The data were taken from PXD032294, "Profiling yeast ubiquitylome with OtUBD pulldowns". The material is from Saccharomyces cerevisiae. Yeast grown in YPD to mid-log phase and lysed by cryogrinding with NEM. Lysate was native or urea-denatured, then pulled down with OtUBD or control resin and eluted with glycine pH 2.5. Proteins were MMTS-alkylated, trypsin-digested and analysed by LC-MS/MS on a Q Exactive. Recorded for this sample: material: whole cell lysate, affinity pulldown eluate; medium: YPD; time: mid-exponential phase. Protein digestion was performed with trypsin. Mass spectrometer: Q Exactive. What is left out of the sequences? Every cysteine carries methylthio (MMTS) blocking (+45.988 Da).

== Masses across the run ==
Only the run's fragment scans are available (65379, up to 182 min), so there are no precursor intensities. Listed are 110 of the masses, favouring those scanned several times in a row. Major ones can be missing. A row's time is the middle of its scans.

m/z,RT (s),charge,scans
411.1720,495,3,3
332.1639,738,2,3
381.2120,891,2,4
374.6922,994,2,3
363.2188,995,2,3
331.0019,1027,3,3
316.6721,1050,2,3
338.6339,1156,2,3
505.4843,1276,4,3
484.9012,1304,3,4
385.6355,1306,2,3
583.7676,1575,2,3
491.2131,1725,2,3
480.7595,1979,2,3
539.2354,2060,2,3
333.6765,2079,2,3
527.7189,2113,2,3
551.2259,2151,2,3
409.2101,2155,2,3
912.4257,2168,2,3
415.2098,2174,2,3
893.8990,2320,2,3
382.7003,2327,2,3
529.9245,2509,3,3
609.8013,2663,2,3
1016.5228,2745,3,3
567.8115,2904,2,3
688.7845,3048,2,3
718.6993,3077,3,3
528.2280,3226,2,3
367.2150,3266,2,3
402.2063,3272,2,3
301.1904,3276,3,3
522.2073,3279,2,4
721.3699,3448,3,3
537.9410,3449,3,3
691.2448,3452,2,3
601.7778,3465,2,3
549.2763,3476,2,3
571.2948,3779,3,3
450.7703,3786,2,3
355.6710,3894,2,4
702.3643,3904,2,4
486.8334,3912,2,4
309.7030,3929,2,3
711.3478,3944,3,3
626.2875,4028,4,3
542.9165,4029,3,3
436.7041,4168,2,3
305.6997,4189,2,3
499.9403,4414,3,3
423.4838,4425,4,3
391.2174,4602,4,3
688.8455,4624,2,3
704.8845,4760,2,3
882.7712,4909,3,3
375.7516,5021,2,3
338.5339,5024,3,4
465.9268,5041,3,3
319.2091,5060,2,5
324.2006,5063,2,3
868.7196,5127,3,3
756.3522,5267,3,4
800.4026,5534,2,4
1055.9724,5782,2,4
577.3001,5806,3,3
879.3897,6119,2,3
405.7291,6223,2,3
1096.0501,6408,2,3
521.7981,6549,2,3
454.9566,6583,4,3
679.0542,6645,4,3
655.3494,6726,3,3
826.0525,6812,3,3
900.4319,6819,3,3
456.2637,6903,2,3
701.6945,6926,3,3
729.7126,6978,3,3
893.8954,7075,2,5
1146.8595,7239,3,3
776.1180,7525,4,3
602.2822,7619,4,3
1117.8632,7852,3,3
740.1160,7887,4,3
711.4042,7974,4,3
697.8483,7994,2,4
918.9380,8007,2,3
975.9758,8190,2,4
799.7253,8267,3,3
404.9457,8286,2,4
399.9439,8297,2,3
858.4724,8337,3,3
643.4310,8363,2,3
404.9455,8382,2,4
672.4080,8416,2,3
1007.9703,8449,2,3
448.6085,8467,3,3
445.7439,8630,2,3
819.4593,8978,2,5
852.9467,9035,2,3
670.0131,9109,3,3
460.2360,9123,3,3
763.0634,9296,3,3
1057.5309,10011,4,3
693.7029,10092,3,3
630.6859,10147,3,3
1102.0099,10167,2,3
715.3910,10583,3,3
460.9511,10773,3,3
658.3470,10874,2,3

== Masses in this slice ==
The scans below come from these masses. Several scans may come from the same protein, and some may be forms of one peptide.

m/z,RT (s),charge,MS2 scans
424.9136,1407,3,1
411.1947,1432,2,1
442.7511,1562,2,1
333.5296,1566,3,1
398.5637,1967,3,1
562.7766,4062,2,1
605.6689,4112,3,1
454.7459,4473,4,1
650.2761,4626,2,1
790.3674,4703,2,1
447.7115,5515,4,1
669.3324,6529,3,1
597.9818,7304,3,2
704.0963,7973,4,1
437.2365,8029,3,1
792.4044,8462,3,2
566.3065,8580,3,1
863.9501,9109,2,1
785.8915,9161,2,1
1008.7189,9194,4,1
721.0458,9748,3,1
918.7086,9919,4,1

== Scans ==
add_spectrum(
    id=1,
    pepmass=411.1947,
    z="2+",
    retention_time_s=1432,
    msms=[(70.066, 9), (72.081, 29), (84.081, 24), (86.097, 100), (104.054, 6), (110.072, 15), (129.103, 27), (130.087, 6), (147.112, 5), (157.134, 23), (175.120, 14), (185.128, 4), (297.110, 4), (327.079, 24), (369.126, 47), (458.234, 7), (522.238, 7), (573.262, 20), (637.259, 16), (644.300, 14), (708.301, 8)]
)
Fragment matches: L/I immonium at 86.097 | a(2) at 157.134 | y(5)-CH4SO at 573.262 | y(5) at 637.259 | y(1) at 175.120 | y(6)-CH4SO at 644.300 | y(6) at 708.301 | y(4) at 522.238 | M immonium at 104.054 | b(2) at 185.128
Plausible peptides:
1. LADAM(ox)ER (99%)

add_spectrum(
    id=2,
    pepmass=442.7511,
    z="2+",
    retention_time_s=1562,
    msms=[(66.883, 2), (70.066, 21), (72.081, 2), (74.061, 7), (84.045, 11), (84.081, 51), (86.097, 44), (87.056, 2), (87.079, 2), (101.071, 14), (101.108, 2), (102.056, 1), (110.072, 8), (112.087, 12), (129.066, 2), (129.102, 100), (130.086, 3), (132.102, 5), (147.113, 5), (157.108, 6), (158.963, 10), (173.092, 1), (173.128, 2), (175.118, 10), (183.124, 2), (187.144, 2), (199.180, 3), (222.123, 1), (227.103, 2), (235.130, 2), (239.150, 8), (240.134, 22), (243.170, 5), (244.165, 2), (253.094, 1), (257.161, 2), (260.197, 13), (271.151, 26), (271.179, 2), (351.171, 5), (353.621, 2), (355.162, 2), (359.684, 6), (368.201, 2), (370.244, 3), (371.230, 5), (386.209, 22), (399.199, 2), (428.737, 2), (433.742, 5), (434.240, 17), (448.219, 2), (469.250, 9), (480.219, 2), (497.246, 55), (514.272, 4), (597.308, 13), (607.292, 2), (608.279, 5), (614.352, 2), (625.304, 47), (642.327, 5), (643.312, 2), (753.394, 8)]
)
Fragment matches: b(4) at 497.246 | K-NH3 immonium at 84.081 | b(5) at 625.304 | L/I immonium at 86.097 | b(2) at 271.151 | P immonium at 70.066 | p-NH3(2+) at 434.240 | Q immonium at 101.071 | a(5) at 597.308 | y(2) at 260.197 | R-NH3 immonium at 112.087 | E-H2O immonium at 84.045 | a(4) at 469.250 | b(6) at 753.394 | p-H2O(2+) at 433.742 | y(1) at 132.102 | y(3)-NH3 at 371.230 | b(5)-NH3 at 608.279 | y(2)-NH3 at 243.170 | y(3)-H2O at 370.244 | b(3) at 368.201 | internal-PEQ at 355.162 | b(4)-NH3 at 480.219 | b(5)-H2O at 607.292 | K immonium at 101.108 | internal-PE at 227.103 | y(5) at 614.352 | internal-QK at 257.161 | N immonium at 87.056 | E immonium at 102.056
Plausible peptides:
1. RNPEQKI (99%)

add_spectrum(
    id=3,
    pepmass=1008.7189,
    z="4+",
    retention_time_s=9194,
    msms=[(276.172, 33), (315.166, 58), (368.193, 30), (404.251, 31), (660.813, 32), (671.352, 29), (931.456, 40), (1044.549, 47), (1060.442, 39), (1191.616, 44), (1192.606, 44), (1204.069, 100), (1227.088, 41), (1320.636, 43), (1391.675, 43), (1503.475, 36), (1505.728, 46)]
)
Fragment matches: b(4) at 315.166 | y(9) at 1044.549 | y(13) at 1505.728 | y(10) at 1191.616 | y(11) at 1320.636 | y(12) at 1391.675 | y(8) at 931.456 | internal-FK at 276.172 | y(4) at 404.251 | b(5)-H2O at 368.193
Plausible peptides:
1. LGGSAEDNGDEQIFKVDNDESFGVNAEFLNFHEAVSK selected as M+3 (50%)
2. LGGSAEDN(deam)GDEQIFKVDNDESFGVNAEFLNFHEAVSK selected as M+2 (10%)

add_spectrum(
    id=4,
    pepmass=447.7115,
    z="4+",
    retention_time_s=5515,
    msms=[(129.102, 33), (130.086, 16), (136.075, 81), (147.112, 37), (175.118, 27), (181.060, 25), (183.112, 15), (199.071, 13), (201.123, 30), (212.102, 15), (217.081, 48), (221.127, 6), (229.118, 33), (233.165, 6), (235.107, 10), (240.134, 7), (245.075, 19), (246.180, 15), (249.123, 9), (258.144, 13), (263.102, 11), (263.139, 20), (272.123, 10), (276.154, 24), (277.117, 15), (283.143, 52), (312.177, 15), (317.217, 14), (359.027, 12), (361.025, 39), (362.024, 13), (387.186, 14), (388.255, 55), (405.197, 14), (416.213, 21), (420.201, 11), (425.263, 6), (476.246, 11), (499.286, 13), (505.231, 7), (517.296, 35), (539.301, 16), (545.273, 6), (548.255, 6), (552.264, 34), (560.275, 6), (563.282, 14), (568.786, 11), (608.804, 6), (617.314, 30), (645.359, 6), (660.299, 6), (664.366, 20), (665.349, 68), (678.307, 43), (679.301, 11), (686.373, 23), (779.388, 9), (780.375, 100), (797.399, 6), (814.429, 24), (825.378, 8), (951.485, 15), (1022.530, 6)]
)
Fragment matches: Y immonium at 136.075 | a(2) at 217.081 | y(10)(2+) at 617.314 | y(1) at 175.118 | y(6) at 814.429 | y(5) at 686.373 | b(2) at 245.075 | y(4) at 539.301 | y(2) at 312.177 | y(7) at 951.485 | y(9)(2+) at 568.786 | internal-PNAH at 420.201 | y(7)(2+) at 476.246 | y(6)-NH3 at 797.399 | y(10)-NH3(2+) at 608.804 | internal-PNAHQ at 548.255 | y(8) at 1022.530 | y(3) at 425.263 | y(9)-NH3(2+) at 560.275
Plausible peptides:
1. DEYFPNAHQFNIHR (99%)
Apparently also in the isolation window: IDLFEEK, charge 2, m/z 447.23; its peaks: y(1) at 147.112 | b(2) at 229.118 | y(2) at 276.154 | y(3) at 405.197 | y(4) at 552.264 | y(5) at 665.349 | y(6) at 780.375

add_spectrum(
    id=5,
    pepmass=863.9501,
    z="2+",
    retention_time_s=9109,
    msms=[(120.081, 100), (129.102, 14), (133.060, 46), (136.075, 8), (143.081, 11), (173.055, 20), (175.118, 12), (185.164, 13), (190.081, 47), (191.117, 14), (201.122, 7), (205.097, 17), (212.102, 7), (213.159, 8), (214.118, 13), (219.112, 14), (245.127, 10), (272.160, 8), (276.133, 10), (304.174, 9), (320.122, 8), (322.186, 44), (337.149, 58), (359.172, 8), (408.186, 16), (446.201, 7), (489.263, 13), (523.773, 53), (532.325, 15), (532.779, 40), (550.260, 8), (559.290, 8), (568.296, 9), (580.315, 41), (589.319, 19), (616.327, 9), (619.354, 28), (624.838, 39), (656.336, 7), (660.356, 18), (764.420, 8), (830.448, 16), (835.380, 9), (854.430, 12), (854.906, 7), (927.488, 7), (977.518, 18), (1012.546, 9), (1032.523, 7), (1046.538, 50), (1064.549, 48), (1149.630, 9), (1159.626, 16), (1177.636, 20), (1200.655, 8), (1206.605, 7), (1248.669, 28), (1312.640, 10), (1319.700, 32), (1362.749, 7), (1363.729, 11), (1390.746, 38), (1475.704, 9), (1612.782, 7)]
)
Fragment matches: no ion series assigned
Plausible peptides: no confident match

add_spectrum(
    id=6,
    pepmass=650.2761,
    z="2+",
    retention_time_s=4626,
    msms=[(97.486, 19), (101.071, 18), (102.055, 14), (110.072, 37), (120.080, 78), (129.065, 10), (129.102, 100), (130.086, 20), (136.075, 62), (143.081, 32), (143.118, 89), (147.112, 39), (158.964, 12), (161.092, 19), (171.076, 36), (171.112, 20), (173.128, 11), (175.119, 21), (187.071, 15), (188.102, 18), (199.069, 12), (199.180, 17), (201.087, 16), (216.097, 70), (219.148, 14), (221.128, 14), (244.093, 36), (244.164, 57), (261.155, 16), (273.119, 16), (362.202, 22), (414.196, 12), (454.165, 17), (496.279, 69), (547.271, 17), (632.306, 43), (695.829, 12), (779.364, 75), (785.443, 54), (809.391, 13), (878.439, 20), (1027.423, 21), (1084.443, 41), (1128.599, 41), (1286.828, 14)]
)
Fragment matches: y(1)-H2O at 129.102 | F immonium at 120.080 | y(7) at 779.364 | b(2) at 216.097 | y(6) at 632.306 | y(10) at 1084.443 | y(1) at 147.112 | y(9) at 1027.423 | y(1)-NH3 at 130.086 | y(8) at 878.439 | a(2) at 188.102 | b(3) at 273.119 | y(2) at 261.155 | b(2)-NH3 at 199.069
Plausible peptides:
1. NTGCVFANDANK (99%)

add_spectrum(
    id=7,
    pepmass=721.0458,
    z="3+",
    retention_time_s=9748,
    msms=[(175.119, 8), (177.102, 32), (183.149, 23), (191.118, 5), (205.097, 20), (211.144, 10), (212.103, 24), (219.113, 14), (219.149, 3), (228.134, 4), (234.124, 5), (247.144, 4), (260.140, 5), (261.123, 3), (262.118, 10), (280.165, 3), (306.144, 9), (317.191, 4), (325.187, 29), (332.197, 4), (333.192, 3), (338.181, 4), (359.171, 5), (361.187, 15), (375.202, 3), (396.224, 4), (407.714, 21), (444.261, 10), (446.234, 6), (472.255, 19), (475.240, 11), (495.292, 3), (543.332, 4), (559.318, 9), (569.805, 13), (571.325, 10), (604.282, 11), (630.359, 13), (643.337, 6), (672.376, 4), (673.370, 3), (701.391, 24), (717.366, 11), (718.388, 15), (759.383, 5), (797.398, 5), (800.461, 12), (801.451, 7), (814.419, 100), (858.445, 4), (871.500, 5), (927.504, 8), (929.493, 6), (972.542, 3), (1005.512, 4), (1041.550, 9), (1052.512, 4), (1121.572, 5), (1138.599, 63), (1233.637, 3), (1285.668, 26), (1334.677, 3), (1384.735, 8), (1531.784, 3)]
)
Fragment matches: y(6) at 814.419 | y(9) at 1138.599 | a(2) at 177.102 | internal-PIN at 325.187 | y(10) at 1285.668 | internal-PN at 212.103 | internal-PI-CO at 183.149 | y(6)(2+) at 407.714 | b(2) at 205.097 | internal-PINF at 472.255 | internal-NFV at 361.187 | internal-PINFVF at 718.388 | y(9)(2+) at 569.805 | y(4) at 604.282 | y(5) at 717.366 | y(3) at 475.240 | internal-PI at 211.144 | internal-NF at 262.118 | internal-PINFV at 571.325 | y(8) at 1041.550 | b(3) at 306.144 | y(7) at 927.504 | y(11) at 1384.735 | y(1) at 175.119 | y(10)(2+) at 643.337 | internal-FPN at 359.171 | internal-NF-CO at 234.124 | y(9)-NH3 at 1121.572 | y(6)-NH3 at 797.398 | b(7)-H2O at 759.383 | b(9)-H2O at 1005.512 | internal-FV at 247.144 | b(8)-H2O at 858.445 | internal-IN at 228.134 | y(2) at 338.181 | internal-FV-CO at 219.149 | internal-INF at 375.202
Plausible peptides:
1. GFTPINFVFPNLPLEHYR (99%)

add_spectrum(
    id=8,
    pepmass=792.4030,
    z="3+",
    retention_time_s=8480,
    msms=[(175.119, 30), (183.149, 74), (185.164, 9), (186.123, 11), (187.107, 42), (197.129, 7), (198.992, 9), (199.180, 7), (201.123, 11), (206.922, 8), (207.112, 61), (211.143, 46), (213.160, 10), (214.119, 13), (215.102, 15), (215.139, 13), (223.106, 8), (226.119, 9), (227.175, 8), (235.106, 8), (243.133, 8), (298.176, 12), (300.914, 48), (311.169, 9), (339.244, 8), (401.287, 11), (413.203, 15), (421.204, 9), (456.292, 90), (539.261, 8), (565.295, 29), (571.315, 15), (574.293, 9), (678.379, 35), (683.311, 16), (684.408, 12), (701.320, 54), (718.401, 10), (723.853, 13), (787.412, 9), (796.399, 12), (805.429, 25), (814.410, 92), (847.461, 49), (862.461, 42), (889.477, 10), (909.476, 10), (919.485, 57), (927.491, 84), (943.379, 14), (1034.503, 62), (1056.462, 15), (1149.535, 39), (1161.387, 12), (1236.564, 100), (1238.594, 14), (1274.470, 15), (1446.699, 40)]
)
Fragment matches: y(12) at 1236.564 | b(7) at 814.410 | b(8) at 927.491 | internal-LP-CO at 183.149 | y(10) at 1034.503 | y(9) at 919.485 | b(6) at 701.320 | internal-LP at 211.143 | y(8) at 862.461 | y(14) at 1446.699 | y(11) at 1149.535 | y(1) at 175.119 | y(7) at 805.429 | b(6)-H2O at 683.311 | internal-PISD at 413.203 | internal-LT at 215.139 | y(14)(2+) at 723.853 | b(7)-H2O at 796.399 | internal-PIS at 298.176 | internal-IS at 201.123 | y(3) at 401.287 | y(6) at 718.401 | b(8)-H2O at 909.476 | internal-IL at 227.175 | internal-EL at 243.133 | internal-LT-H2O at 197.129 | internal-IL-CO at 199.180
Plausible peptides:
1. GHELTYILPISDN(deam)GGSTSEILR selected as M+2 (90%)

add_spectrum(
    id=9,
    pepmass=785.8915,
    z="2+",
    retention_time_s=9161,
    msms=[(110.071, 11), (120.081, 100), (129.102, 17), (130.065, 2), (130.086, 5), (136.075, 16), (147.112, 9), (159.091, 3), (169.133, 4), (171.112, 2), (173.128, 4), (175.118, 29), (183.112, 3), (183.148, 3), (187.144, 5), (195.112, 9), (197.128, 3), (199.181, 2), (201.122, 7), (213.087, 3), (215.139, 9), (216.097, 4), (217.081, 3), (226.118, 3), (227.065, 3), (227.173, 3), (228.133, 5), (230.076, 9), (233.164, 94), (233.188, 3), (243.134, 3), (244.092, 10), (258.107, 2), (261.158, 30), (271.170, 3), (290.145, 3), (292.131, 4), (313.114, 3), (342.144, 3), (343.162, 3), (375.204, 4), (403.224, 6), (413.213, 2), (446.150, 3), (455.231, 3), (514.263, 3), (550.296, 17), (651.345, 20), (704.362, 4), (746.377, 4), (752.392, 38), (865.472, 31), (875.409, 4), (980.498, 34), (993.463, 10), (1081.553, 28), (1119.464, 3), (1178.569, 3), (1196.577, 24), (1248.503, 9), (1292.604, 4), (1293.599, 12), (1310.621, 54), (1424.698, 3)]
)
Fragment matches: F immonium at 120.081 | a(2) at 233.164 | y(11) at 1310.621 | y(6) at 752.392 | y(8) at 980.498 | y(7) at 865.472 | b(2) at 261.158 | y(1) at 175.118 | y(9) at 1081.553 | y(10) at 1196.577 | y(5) at 651.345 | y(4) at 550.296 | y(11)-NH3 at 1293.599 | internal-ND at 230.076 | internal-LT at 215.139 | y(3) at 403.224 | internal-LN at 228.133 | internal-LT-CO at 187.144 | b(3) at 375.204 | y(11)-H2O at 1292.604 | internal-DT at 217.081 | internal-NDTD at 446.150 | y(10)-H2O at 1178.569 | internal-LND at 343.162 | y(2) at 290.145 | internal-LT-H2O at 197.128
Plausible peptides:
1. FLNDTDLTTFLDR (99%)

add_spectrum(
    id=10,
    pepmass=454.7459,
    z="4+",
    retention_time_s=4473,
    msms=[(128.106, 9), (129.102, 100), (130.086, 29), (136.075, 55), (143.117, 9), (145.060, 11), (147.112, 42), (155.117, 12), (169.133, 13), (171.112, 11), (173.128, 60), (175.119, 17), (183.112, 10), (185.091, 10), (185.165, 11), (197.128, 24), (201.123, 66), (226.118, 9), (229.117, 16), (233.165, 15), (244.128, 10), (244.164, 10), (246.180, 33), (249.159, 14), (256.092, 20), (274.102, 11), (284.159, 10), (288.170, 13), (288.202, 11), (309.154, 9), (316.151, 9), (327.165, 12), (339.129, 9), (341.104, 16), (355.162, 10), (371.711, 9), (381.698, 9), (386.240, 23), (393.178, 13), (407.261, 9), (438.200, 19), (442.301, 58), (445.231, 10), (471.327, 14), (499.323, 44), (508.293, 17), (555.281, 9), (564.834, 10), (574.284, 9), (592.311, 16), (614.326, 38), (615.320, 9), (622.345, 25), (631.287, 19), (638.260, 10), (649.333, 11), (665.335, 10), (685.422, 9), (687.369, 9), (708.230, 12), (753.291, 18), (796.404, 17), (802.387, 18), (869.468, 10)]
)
Fragment matches: y(1)-H2O at 129.102 | y(3)(2+) at 173.128 | y(4) at 442.301 | y(1) at 147.112 | y(2) at 246.180 | y(1)-NH3 at 130.086 | y(11)(2+) at 622.345 | b(3)-H2O at 256.092 | y(9)(2+) at 508.293 | b(3) at 274.102 | a(2) at 145.060 | b(4)-H2O at 355.162 | y(10)(2+) at 564.834 | internal-TVD at 316.151 | y(6) at 685.422 | b(6)-H2O at 555.281 | y(7)(2+) at 407.261
Plausible peptides:
1. N(deam)GTVTVDLSDKKDPVVK (98%)

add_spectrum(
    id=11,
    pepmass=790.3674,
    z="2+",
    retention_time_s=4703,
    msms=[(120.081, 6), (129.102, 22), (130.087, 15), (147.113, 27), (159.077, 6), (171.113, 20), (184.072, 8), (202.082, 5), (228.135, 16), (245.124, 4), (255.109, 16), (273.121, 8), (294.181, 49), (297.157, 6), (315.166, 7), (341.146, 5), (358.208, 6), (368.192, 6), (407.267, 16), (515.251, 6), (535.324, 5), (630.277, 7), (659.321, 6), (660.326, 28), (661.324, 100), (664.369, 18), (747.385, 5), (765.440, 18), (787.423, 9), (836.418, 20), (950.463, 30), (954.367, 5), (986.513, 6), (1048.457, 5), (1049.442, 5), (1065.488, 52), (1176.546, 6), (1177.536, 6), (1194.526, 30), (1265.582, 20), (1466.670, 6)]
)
Fragment matches: y(9) at 1065.488 | y(2) at 294.181 | y(8) at 950.463 | y(10) at 1194.526 | y(1) at 147.113 | y(1)-H2O at 129.102 | y(7) at 836.418 | b(2) at 171.113 | y(11) at 1265.582 | y(5) at 664.369 | y(3) at 407.267 | b(3) at 228.135 | y(1)-NH3 at 130.087 | internal-GGS-H2O at 184.072 | internal-GGSA at 273.121 | b(4) at 315.166 | b(7) at 630.277 | b(4)-H2O at 297.157 | internal-SA at 159.077 | F immonium at 120.081 | b(5)-H2O at 368.192 | b(6) at 515.251 | internal-GGS at 202.082 | y(9)-NH3 at 1048.457 | y(4) at 535.324
Plausible peptides:
1. LGGSAEDNGDEQIFK (99%)

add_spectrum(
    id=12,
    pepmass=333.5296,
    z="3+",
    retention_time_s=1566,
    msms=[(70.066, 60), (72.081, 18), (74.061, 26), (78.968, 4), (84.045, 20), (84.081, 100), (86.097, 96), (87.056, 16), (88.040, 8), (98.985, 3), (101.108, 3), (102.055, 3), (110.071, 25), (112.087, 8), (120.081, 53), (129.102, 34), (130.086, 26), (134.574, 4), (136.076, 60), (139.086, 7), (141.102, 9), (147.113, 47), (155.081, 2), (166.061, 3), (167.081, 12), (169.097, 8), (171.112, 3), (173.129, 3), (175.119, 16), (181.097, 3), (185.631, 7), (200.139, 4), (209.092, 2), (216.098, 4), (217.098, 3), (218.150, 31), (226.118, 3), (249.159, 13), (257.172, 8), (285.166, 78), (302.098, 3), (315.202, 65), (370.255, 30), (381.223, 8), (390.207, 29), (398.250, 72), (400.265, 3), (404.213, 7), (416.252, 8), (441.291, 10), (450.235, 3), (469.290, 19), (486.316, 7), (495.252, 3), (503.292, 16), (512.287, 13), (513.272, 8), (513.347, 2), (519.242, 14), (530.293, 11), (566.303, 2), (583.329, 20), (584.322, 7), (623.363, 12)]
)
Fragment matches: K-NH3 immonium at 84.081 | L/I immonium at 86.097 | b(2) at 285.166 | b(3) at 398.250 | y(3) at 315.202 | P immonium at 70.066 | y(1) at 147.113 | y(1)-H2O at 129.102 | y(2) at 218.150 | a(3) at 370.255 | y(1)-NH3 at 130.086 | y(1)(2+) at 74.061 | Q-NH3 immonium at 84.045 | b(5) at 583.329 | b(4) at 469.290 | N immonium at 87.056 | y(5)-H2O at 512.287 | y(5) at 530.293 | a(4) at 441.291 | internal-PA-CO at 141.102 | R-NH3 immonium at 112.087 | y(4) at 416.252 | a(2) at 257.172 | b(3)-NH3 at 381.223 | internal-PA at 169.097 | b(2)-NH3(2+) at 134.574 | internal-NT at 216.098 | y(2)-H2O at 200.139 | K immonium at 101.108 | b(5)-NH3 at 566.303
Plausible peptides:
1. RQLANTPAK (99%)

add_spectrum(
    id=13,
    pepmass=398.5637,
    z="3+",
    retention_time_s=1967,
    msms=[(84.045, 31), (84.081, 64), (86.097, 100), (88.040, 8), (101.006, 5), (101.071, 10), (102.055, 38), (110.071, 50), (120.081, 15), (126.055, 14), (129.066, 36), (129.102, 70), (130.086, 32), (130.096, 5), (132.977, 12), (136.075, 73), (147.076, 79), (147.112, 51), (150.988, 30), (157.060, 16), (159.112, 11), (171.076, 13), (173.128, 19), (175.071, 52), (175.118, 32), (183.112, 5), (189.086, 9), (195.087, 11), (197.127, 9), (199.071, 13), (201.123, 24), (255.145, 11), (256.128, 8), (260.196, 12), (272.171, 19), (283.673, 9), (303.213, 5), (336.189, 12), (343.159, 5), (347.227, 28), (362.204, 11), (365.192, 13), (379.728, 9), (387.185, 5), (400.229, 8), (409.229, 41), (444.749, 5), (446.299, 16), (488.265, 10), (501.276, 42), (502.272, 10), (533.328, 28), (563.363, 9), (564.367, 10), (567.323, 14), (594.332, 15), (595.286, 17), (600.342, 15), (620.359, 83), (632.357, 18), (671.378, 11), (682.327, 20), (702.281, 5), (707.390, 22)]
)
Fragment matches: L/I immonium at 86.097 | K-NH3 immonium at 84.081 | H immonium at 110.071 | y(4) at 501.276 | y(1) at 175.118 | Q-NH3 immonium at 84.045 | y(2) at 272.171 | b(6) at 594.332 | y(5) at 600.342 | y(6)(2+) at 336.189 | y(6) at 671.378 | y(2)-NH3 at 255.145 | Q immonium at 101.071 | y(3) at 400.229
Plausible peptides:
1. KHGSIAVTQPR (99%)
Apparently also in the isolation window: SSSSVSLK, charge 2, m/z 397.72; its peaks: y(1) at 147.112 | b(2) at 175.071 | y(2) at 260.196 | y(3) at 347.227 | y(5) at 533.328 | y(6) at 620.359 | y(7) at 707.390

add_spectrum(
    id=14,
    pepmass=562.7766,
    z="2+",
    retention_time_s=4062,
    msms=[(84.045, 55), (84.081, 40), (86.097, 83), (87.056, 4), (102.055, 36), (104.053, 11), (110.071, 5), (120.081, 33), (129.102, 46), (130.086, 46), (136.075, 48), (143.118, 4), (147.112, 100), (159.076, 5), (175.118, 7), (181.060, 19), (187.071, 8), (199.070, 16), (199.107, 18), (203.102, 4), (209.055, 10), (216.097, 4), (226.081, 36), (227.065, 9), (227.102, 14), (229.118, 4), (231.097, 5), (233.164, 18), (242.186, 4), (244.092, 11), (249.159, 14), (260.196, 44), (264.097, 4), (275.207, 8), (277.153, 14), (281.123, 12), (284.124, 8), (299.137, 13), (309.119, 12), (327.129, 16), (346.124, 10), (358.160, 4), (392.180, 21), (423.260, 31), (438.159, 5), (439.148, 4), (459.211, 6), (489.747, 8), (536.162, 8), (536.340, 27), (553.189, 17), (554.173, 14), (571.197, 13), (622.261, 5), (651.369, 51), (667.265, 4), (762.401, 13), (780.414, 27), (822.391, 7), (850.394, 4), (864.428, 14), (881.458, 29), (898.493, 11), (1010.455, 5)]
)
Fragment matches: y(1) at 147.112 | L/I immonium at 86.097 | E-H2O immonium at 84.045 | y(5) at 651.369 | Y immonium at 136.075 | y(1)-NH3 at 130.086 | y(1)-H2O at 129.102 | y(2) at 260.196 | K-NH3 immonium at 84.081 | b(2)-H2O at 226.081 | a(1) at 102.055 | y(3) at 423.260 | y(7) at 881.458 | y(6) at 780.414 | y(4) at 536.340 | internal-DLY at 392.180 | b(3)-H2O at 327.129 | internal-LY-CO at 249.159 | internal-LY at 277.153 | y(7)-NH3 at 864.428 | y(6)-H2O at 762.401 | b(5)-H2O at 571.197 | b(2) at 244.092 | internal-TED at 346.124 | b(2)-NH3 at 227.065 | internal-TEDL at 459.211 | internal-TE at 231.097 | internal-DL at 229.118 | a(2) at 216.097 | internal-EDL at 358.160 | y(2)-H2O at 242.186 | N immonium at 87.056 | internal-TE-CO at 203.102
Plausible peptides:
1. ENTEDLYIK (99%)

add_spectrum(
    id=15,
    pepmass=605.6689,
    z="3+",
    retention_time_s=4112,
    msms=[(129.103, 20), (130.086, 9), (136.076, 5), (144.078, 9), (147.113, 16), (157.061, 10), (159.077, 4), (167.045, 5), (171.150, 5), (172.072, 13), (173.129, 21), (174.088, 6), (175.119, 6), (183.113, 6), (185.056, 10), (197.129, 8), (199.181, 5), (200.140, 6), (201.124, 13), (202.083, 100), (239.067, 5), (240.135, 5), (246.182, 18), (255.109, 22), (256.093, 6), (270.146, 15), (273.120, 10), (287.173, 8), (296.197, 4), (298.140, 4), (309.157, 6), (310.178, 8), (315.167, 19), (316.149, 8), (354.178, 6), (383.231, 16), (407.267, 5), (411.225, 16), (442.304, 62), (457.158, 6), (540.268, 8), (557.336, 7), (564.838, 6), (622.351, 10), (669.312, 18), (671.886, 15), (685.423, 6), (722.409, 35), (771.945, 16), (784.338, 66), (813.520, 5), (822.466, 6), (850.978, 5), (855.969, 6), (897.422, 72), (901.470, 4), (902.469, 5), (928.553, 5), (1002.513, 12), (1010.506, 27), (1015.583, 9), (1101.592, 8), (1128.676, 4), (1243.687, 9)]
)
Relative to scan 10, the neutral mass is about 0.97 Da lighter. Shared peaks include scan 10's y(1), y(2), y(3)(2+), y(4), y(6), y(7)(2+), y(10)(2+) and y(11)(2+).
Fragment matches: y(4) at 442.304 | y(13)(2+) at 722.409 | b(3)-H2O at 255.109 | y(3)(2+) at 173.129 | y(1)-H2O at 129.103 | y(2) at 246.182 | y(14)(2+) at 771.945 | internal-DPVV at 411.225 | y(1) at 147.113 | y(12)(2+) at 671.886 | b(2) at 172.072 | y(11)(2+) at 622.351 | b(3) at 273.120 | y(11) at 1243.687 | y(9) at 1015.583 | y(1)-NH3 at 130.086 | a(2) at 144.078 | internal-TVD at 316.149 | y(5) at 557.336 | y(10)(2+) at 564.838 | b(3)-NH3 at 256.093 | y(15)(2+) at 822.466 | b(4)-H2O at 354.178 | y(6) at 685.423 | y(7)(2+) at 407.267 | y(8) at 928.553 | y(7) at 813.520 | y(16)(2+) at 850.978 | internal-TVD-H2O at 298.140 | y(10) at 1128.676 | internal-PVV at 296.197
Plausible peptides:
1. NGTVTVDLSDKKDPVVK (99%)

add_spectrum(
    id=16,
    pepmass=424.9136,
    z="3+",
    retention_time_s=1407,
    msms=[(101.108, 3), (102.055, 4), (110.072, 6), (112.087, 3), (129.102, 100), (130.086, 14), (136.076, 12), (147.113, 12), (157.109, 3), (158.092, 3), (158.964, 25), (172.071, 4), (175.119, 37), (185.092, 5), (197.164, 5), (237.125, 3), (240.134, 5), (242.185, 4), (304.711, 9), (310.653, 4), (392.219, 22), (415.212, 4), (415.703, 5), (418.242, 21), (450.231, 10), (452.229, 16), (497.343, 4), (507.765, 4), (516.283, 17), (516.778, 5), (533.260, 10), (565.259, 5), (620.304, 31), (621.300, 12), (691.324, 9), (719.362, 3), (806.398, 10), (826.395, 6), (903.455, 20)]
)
Fragment matches: y(1) at 175.119 | y(5) at 620.304 | y(3) at 418.242 | y(8) at 903.455 | y(9)(2+) at 516.283 | y(8)(2+) at 452.229 | y(4) at 533.260 | y(7) at 806.398 | b(2) at 242.185 | y(9)-NH3(2+) at 507.765 | y(5)(2+) at 310.653 | y(1)-H2O at 157.109 | y(6) at 719.362 | y(1)-NH3 at 158.092 | R-NH3 immonium at 112.087 | a(1) at 101.108
Plausible peptides:
1. KIKPSVSDKDR (99%)

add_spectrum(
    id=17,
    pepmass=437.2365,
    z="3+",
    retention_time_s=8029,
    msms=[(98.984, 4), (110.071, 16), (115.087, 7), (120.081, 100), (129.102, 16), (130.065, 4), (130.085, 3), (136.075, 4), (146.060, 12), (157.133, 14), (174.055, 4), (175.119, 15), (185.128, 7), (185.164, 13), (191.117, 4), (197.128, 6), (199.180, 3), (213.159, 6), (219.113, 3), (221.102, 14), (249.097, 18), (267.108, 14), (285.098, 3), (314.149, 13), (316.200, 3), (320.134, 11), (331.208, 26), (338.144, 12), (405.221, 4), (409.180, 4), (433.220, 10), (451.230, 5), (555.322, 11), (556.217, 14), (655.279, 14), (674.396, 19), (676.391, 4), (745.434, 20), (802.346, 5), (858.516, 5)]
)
Fragment matches: no ion series assigned
Plausible peptides: unknown

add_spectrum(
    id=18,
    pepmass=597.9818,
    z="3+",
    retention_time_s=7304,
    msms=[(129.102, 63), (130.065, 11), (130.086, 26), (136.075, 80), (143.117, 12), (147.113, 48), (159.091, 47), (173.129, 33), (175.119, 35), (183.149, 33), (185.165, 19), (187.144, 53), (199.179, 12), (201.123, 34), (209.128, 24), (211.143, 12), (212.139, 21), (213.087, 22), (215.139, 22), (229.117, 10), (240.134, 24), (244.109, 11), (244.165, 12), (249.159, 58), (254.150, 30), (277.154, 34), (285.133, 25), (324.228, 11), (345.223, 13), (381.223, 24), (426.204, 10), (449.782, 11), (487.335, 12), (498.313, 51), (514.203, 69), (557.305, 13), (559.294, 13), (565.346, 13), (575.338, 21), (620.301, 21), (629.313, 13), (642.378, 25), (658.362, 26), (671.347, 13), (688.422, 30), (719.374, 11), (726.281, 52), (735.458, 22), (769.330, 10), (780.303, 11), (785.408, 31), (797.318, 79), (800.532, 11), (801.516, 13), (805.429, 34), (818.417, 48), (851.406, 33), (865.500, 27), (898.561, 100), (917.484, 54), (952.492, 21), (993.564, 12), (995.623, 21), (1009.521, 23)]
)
Fragment matches: y(8) at 898.561 | b(7) at 797.318 | b(4) at 514.203 | y(1)-H2O at 129.102 | b(6) at 726.281 | y(9)(2+) at 498.313 | y(1) at 147.113 | y(6) at 688.422 | y(1)-NH3 at 130.086 | b(2) at 285.133 | y(9) at 995.623 | y(5) at 575.338 | y(7) at 801.516 | y(8)(2+) at 449.782 | b(7)-NH3 at 780.303 | internal-PIL at 324.228
Plausible peptides:
1. HFNDPDAPPILLDTVK (99%)

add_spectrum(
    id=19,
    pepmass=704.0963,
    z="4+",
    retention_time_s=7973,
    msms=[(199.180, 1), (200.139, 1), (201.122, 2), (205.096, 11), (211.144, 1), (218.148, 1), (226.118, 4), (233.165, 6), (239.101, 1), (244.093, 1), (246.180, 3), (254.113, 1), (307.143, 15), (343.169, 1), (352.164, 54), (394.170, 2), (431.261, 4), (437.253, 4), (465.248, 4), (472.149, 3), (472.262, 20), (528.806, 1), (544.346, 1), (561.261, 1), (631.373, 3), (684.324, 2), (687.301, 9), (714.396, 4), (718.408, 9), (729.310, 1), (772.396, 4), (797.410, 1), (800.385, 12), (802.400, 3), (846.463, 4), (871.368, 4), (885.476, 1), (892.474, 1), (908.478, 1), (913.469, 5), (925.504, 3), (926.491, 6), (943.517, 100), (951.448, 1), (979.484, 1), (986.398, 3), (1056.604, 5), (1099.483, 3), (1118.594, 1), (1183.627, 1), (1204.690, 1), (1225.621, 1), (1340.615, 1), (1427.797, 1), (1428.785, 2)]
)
Fragment matches: b(8) at 800.385 | b(7) at 687.301 | b(9) at 913.469 | y(7) at 871.368 | y(8) at 986.398 | y(9) at 1099.483 | b(3) at 343.169 | y(11) at 1340.615 | a(9) at 885.476
Plausible peptides:
1. RAN(deam)GETGIIPSNYVQLIDGPEEM(ox)HR (85%)

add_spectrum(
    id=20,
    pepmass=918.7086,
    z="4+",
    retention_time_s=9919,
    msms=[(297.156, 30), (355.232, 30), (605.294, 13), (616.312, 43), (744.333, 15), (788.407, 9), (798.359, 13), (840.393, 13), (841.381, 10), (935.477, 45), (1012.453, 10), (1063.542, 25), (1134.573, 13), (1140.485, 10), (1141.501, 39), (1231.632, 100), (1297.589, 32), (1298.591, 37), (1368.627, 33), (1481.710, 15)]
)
Fragment matches: y(11) at 1231.632 | y(8) at 935.477 | y(11)(2+) at 616.312 | internal-PAQ at 297.156 | y(9) at 1063.542 | y(10) at 1134.573 | b(5) at 605.294 | y(7) at 788.407
Plausible peptides:
1. VYDNLDEILNDPHVDYIDALLPAQFNADIVEK (60%)

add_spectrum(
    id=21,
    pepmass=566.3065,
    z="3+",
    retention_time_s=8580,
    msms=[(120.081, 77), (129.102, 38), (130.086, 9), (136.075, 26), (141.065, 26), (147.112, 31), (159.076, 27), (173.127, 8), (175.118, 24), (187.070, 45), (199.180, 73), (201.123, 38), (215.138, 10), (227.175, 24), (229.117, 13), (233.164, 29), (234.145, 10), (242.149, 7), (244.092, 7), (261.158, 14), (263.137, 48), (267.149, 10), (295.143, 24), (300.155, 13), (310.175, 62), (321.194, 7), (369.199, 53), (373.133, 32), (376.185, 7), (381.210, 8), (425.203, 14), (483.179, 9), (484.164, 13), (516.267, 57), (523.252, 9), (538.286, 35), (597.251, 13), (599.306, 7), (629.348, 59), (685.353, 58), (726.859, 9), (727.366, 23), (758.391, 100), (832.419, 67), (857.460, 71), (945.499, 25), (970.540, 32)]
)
Fragment matches: y(6) at 758.391 | F immonium at 120.081 | a(2) at 199.180 | y(7) at 857.460 | y(5) at 629.348 | y(4) at 516.267 | y(3) at 369.199 | internal-VE-CO at 201.123 | y(8) at 970.540 | internal-QDE at 373.133 | internal-LF-CO at 233.164 | y(1) at 175.118 | b(2) at 227.175 | b(6) at 727.366 | internal-LF at 261.158 | internal-VE at 229.117 | y(12)-H2O(2+) at 726.859 | internal-LQ at 242.149 | internal-QD at 244.092 | b(5) at 599.306
Plausible peptides:
1. LLQDEQLVELFGHR (99%)

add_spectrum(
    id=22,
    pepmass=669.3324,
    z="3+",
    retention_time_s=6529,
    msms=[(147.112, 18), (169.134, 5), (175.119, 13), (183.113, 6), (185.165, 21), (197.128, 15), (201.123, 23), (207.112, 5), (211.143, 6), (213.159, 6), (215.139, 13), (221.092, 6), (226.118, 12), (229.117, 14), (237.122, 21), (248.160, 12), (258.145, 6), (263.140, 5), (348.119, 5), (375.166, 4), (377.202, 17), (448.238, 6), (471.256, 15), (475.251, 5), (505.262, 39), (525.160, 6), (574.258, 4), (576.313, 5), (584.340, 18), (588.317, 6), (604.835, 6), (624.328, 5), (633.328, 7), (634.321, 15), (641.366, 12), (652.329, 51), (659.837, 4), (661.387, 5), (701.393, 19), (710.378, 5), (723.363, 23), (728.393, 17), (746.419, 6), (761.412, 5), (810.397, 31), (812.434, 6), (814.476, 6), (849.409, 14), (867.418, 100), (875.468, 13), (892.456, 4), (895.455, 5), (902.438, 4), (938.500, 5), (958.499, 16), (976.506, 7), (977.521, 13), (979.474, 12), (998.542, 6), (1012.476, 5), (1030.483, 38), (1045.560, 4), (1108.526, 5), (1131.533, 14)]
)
Fragment matches: y(9) at 867.418 | y(6) at 652.329 | y(5) at 505.262 | y(10) at 1030.483 | y(8) at 810.397 | internal-EV-CO at 201.123 | y(7) at 723.363 | internal-VI-CO at 185.165 | b(5) at 584.340 | y(1) at 147.112 | b(7) at 728.393 | y(3) at 377.202 | b(9)-H2O at 958.499 | y(6)-H2O at 634.321 | b(4) at 471.256 | y(11) at 1131.533 | internal-EV at 229.117 | y(9)-H2O at 849.409 | b(8) at 875.468 | b(2)-NH3 at 226.118 | b(6) at 641.366 | b(9) at 976.506 | internal-YG at 221.092 | internal-VI at 213.159 | y(4) at 448.238 | y(2)-H2O at 258.145 | b(7)-H2O at 710.378 | y(10)-H2O at 1012.476 | b(6)-NH3 at 624.328
Plausible peptides:
1. NKEVIGSFTYGSAFGATEK (99%)

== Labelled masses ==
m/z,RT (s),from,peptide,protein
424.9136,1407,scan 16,KIKPSVSDKDR,RIX7
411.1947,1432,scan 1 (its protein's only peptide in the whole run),LADAM(ox)ER,COQ4 (rests on one peptide)
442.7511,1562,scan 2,RNPEQKI,ERG11
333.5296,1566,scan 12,RQLANTPAK,HSP26
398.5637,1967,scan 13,KHGSIAVTQPR,DHR2
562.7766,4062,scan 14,ENTEDLYIK,LYS12
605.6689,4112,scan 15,NGTVTVDLSDKKDPVVK,YMR315W
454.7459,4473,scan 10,N(deam)GTVTVDLSDKKDPVVK,YMR315W
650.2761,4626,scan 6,NTGCVFANDANK,NOP2
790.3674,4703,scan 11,LGGSAEDNGDEQIFK,YMR315W
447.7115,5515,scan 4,DEYFPNAHQFNIHR,ERG11
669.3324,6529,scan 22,NKEVIGSFTYGSAFGATEK,YMR315W
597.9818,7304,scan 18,HFNDPDAPPILLDTVK,SEC3
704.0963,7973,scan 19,RAN(deam)GETGIIPSNYVQLIDGPEEM(ox)HR,SHO1
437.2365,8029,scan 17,no label,-
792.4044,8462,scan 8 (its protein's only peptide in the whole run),GHELTYILPISDN(deam)GGSTSEILR selected as M+2,YNL011C (rests on one peptide)
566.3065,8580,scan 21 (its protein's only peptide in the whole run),LLQDEQLVELFGHR,YNL011C (rests on one peptide)
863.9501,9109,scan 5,no label,-
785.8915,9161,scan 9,FLNDTDLTTFLDR,SEA4
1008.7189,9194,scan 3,LGGSAEDNGDEQIFKVDNDESFGVNAEFLNFHEAVSK selected as M+3 (only a guess),"YMR315W, if the peptide is right"
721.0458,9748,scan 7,GFTPINFVFPNLPLEHYR,ERG11
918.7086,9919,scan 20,VYDNLDEILNDPHVDYIDALLPAQFNADIVEK (uncertain),"YMR315W, if the peptide is right"

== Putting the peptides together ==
- Scans 2, 4 and 7: 3 peptides of Lanosterol 14-alpha demethylase CYP51 (ERG11, P10614). These scans cover residues 235-252, 417-430 and 524-530 of its 530 residues.
- Scans 8 and 21: 2 peptides of Uncharacterized protein YNL011C (YNL011C, P53980). These scans cover residues 27-48 and 65-78 of its 444 residues.
- Scans 10, 11, 15 and 22: 3 peptides of Uncharacterized protein YMR315W (YMR315W, Q04869). These scans cover residues 227-245, 255-271 and 274-288 of its 349 residues. Scans 3 and 20 may belong here too.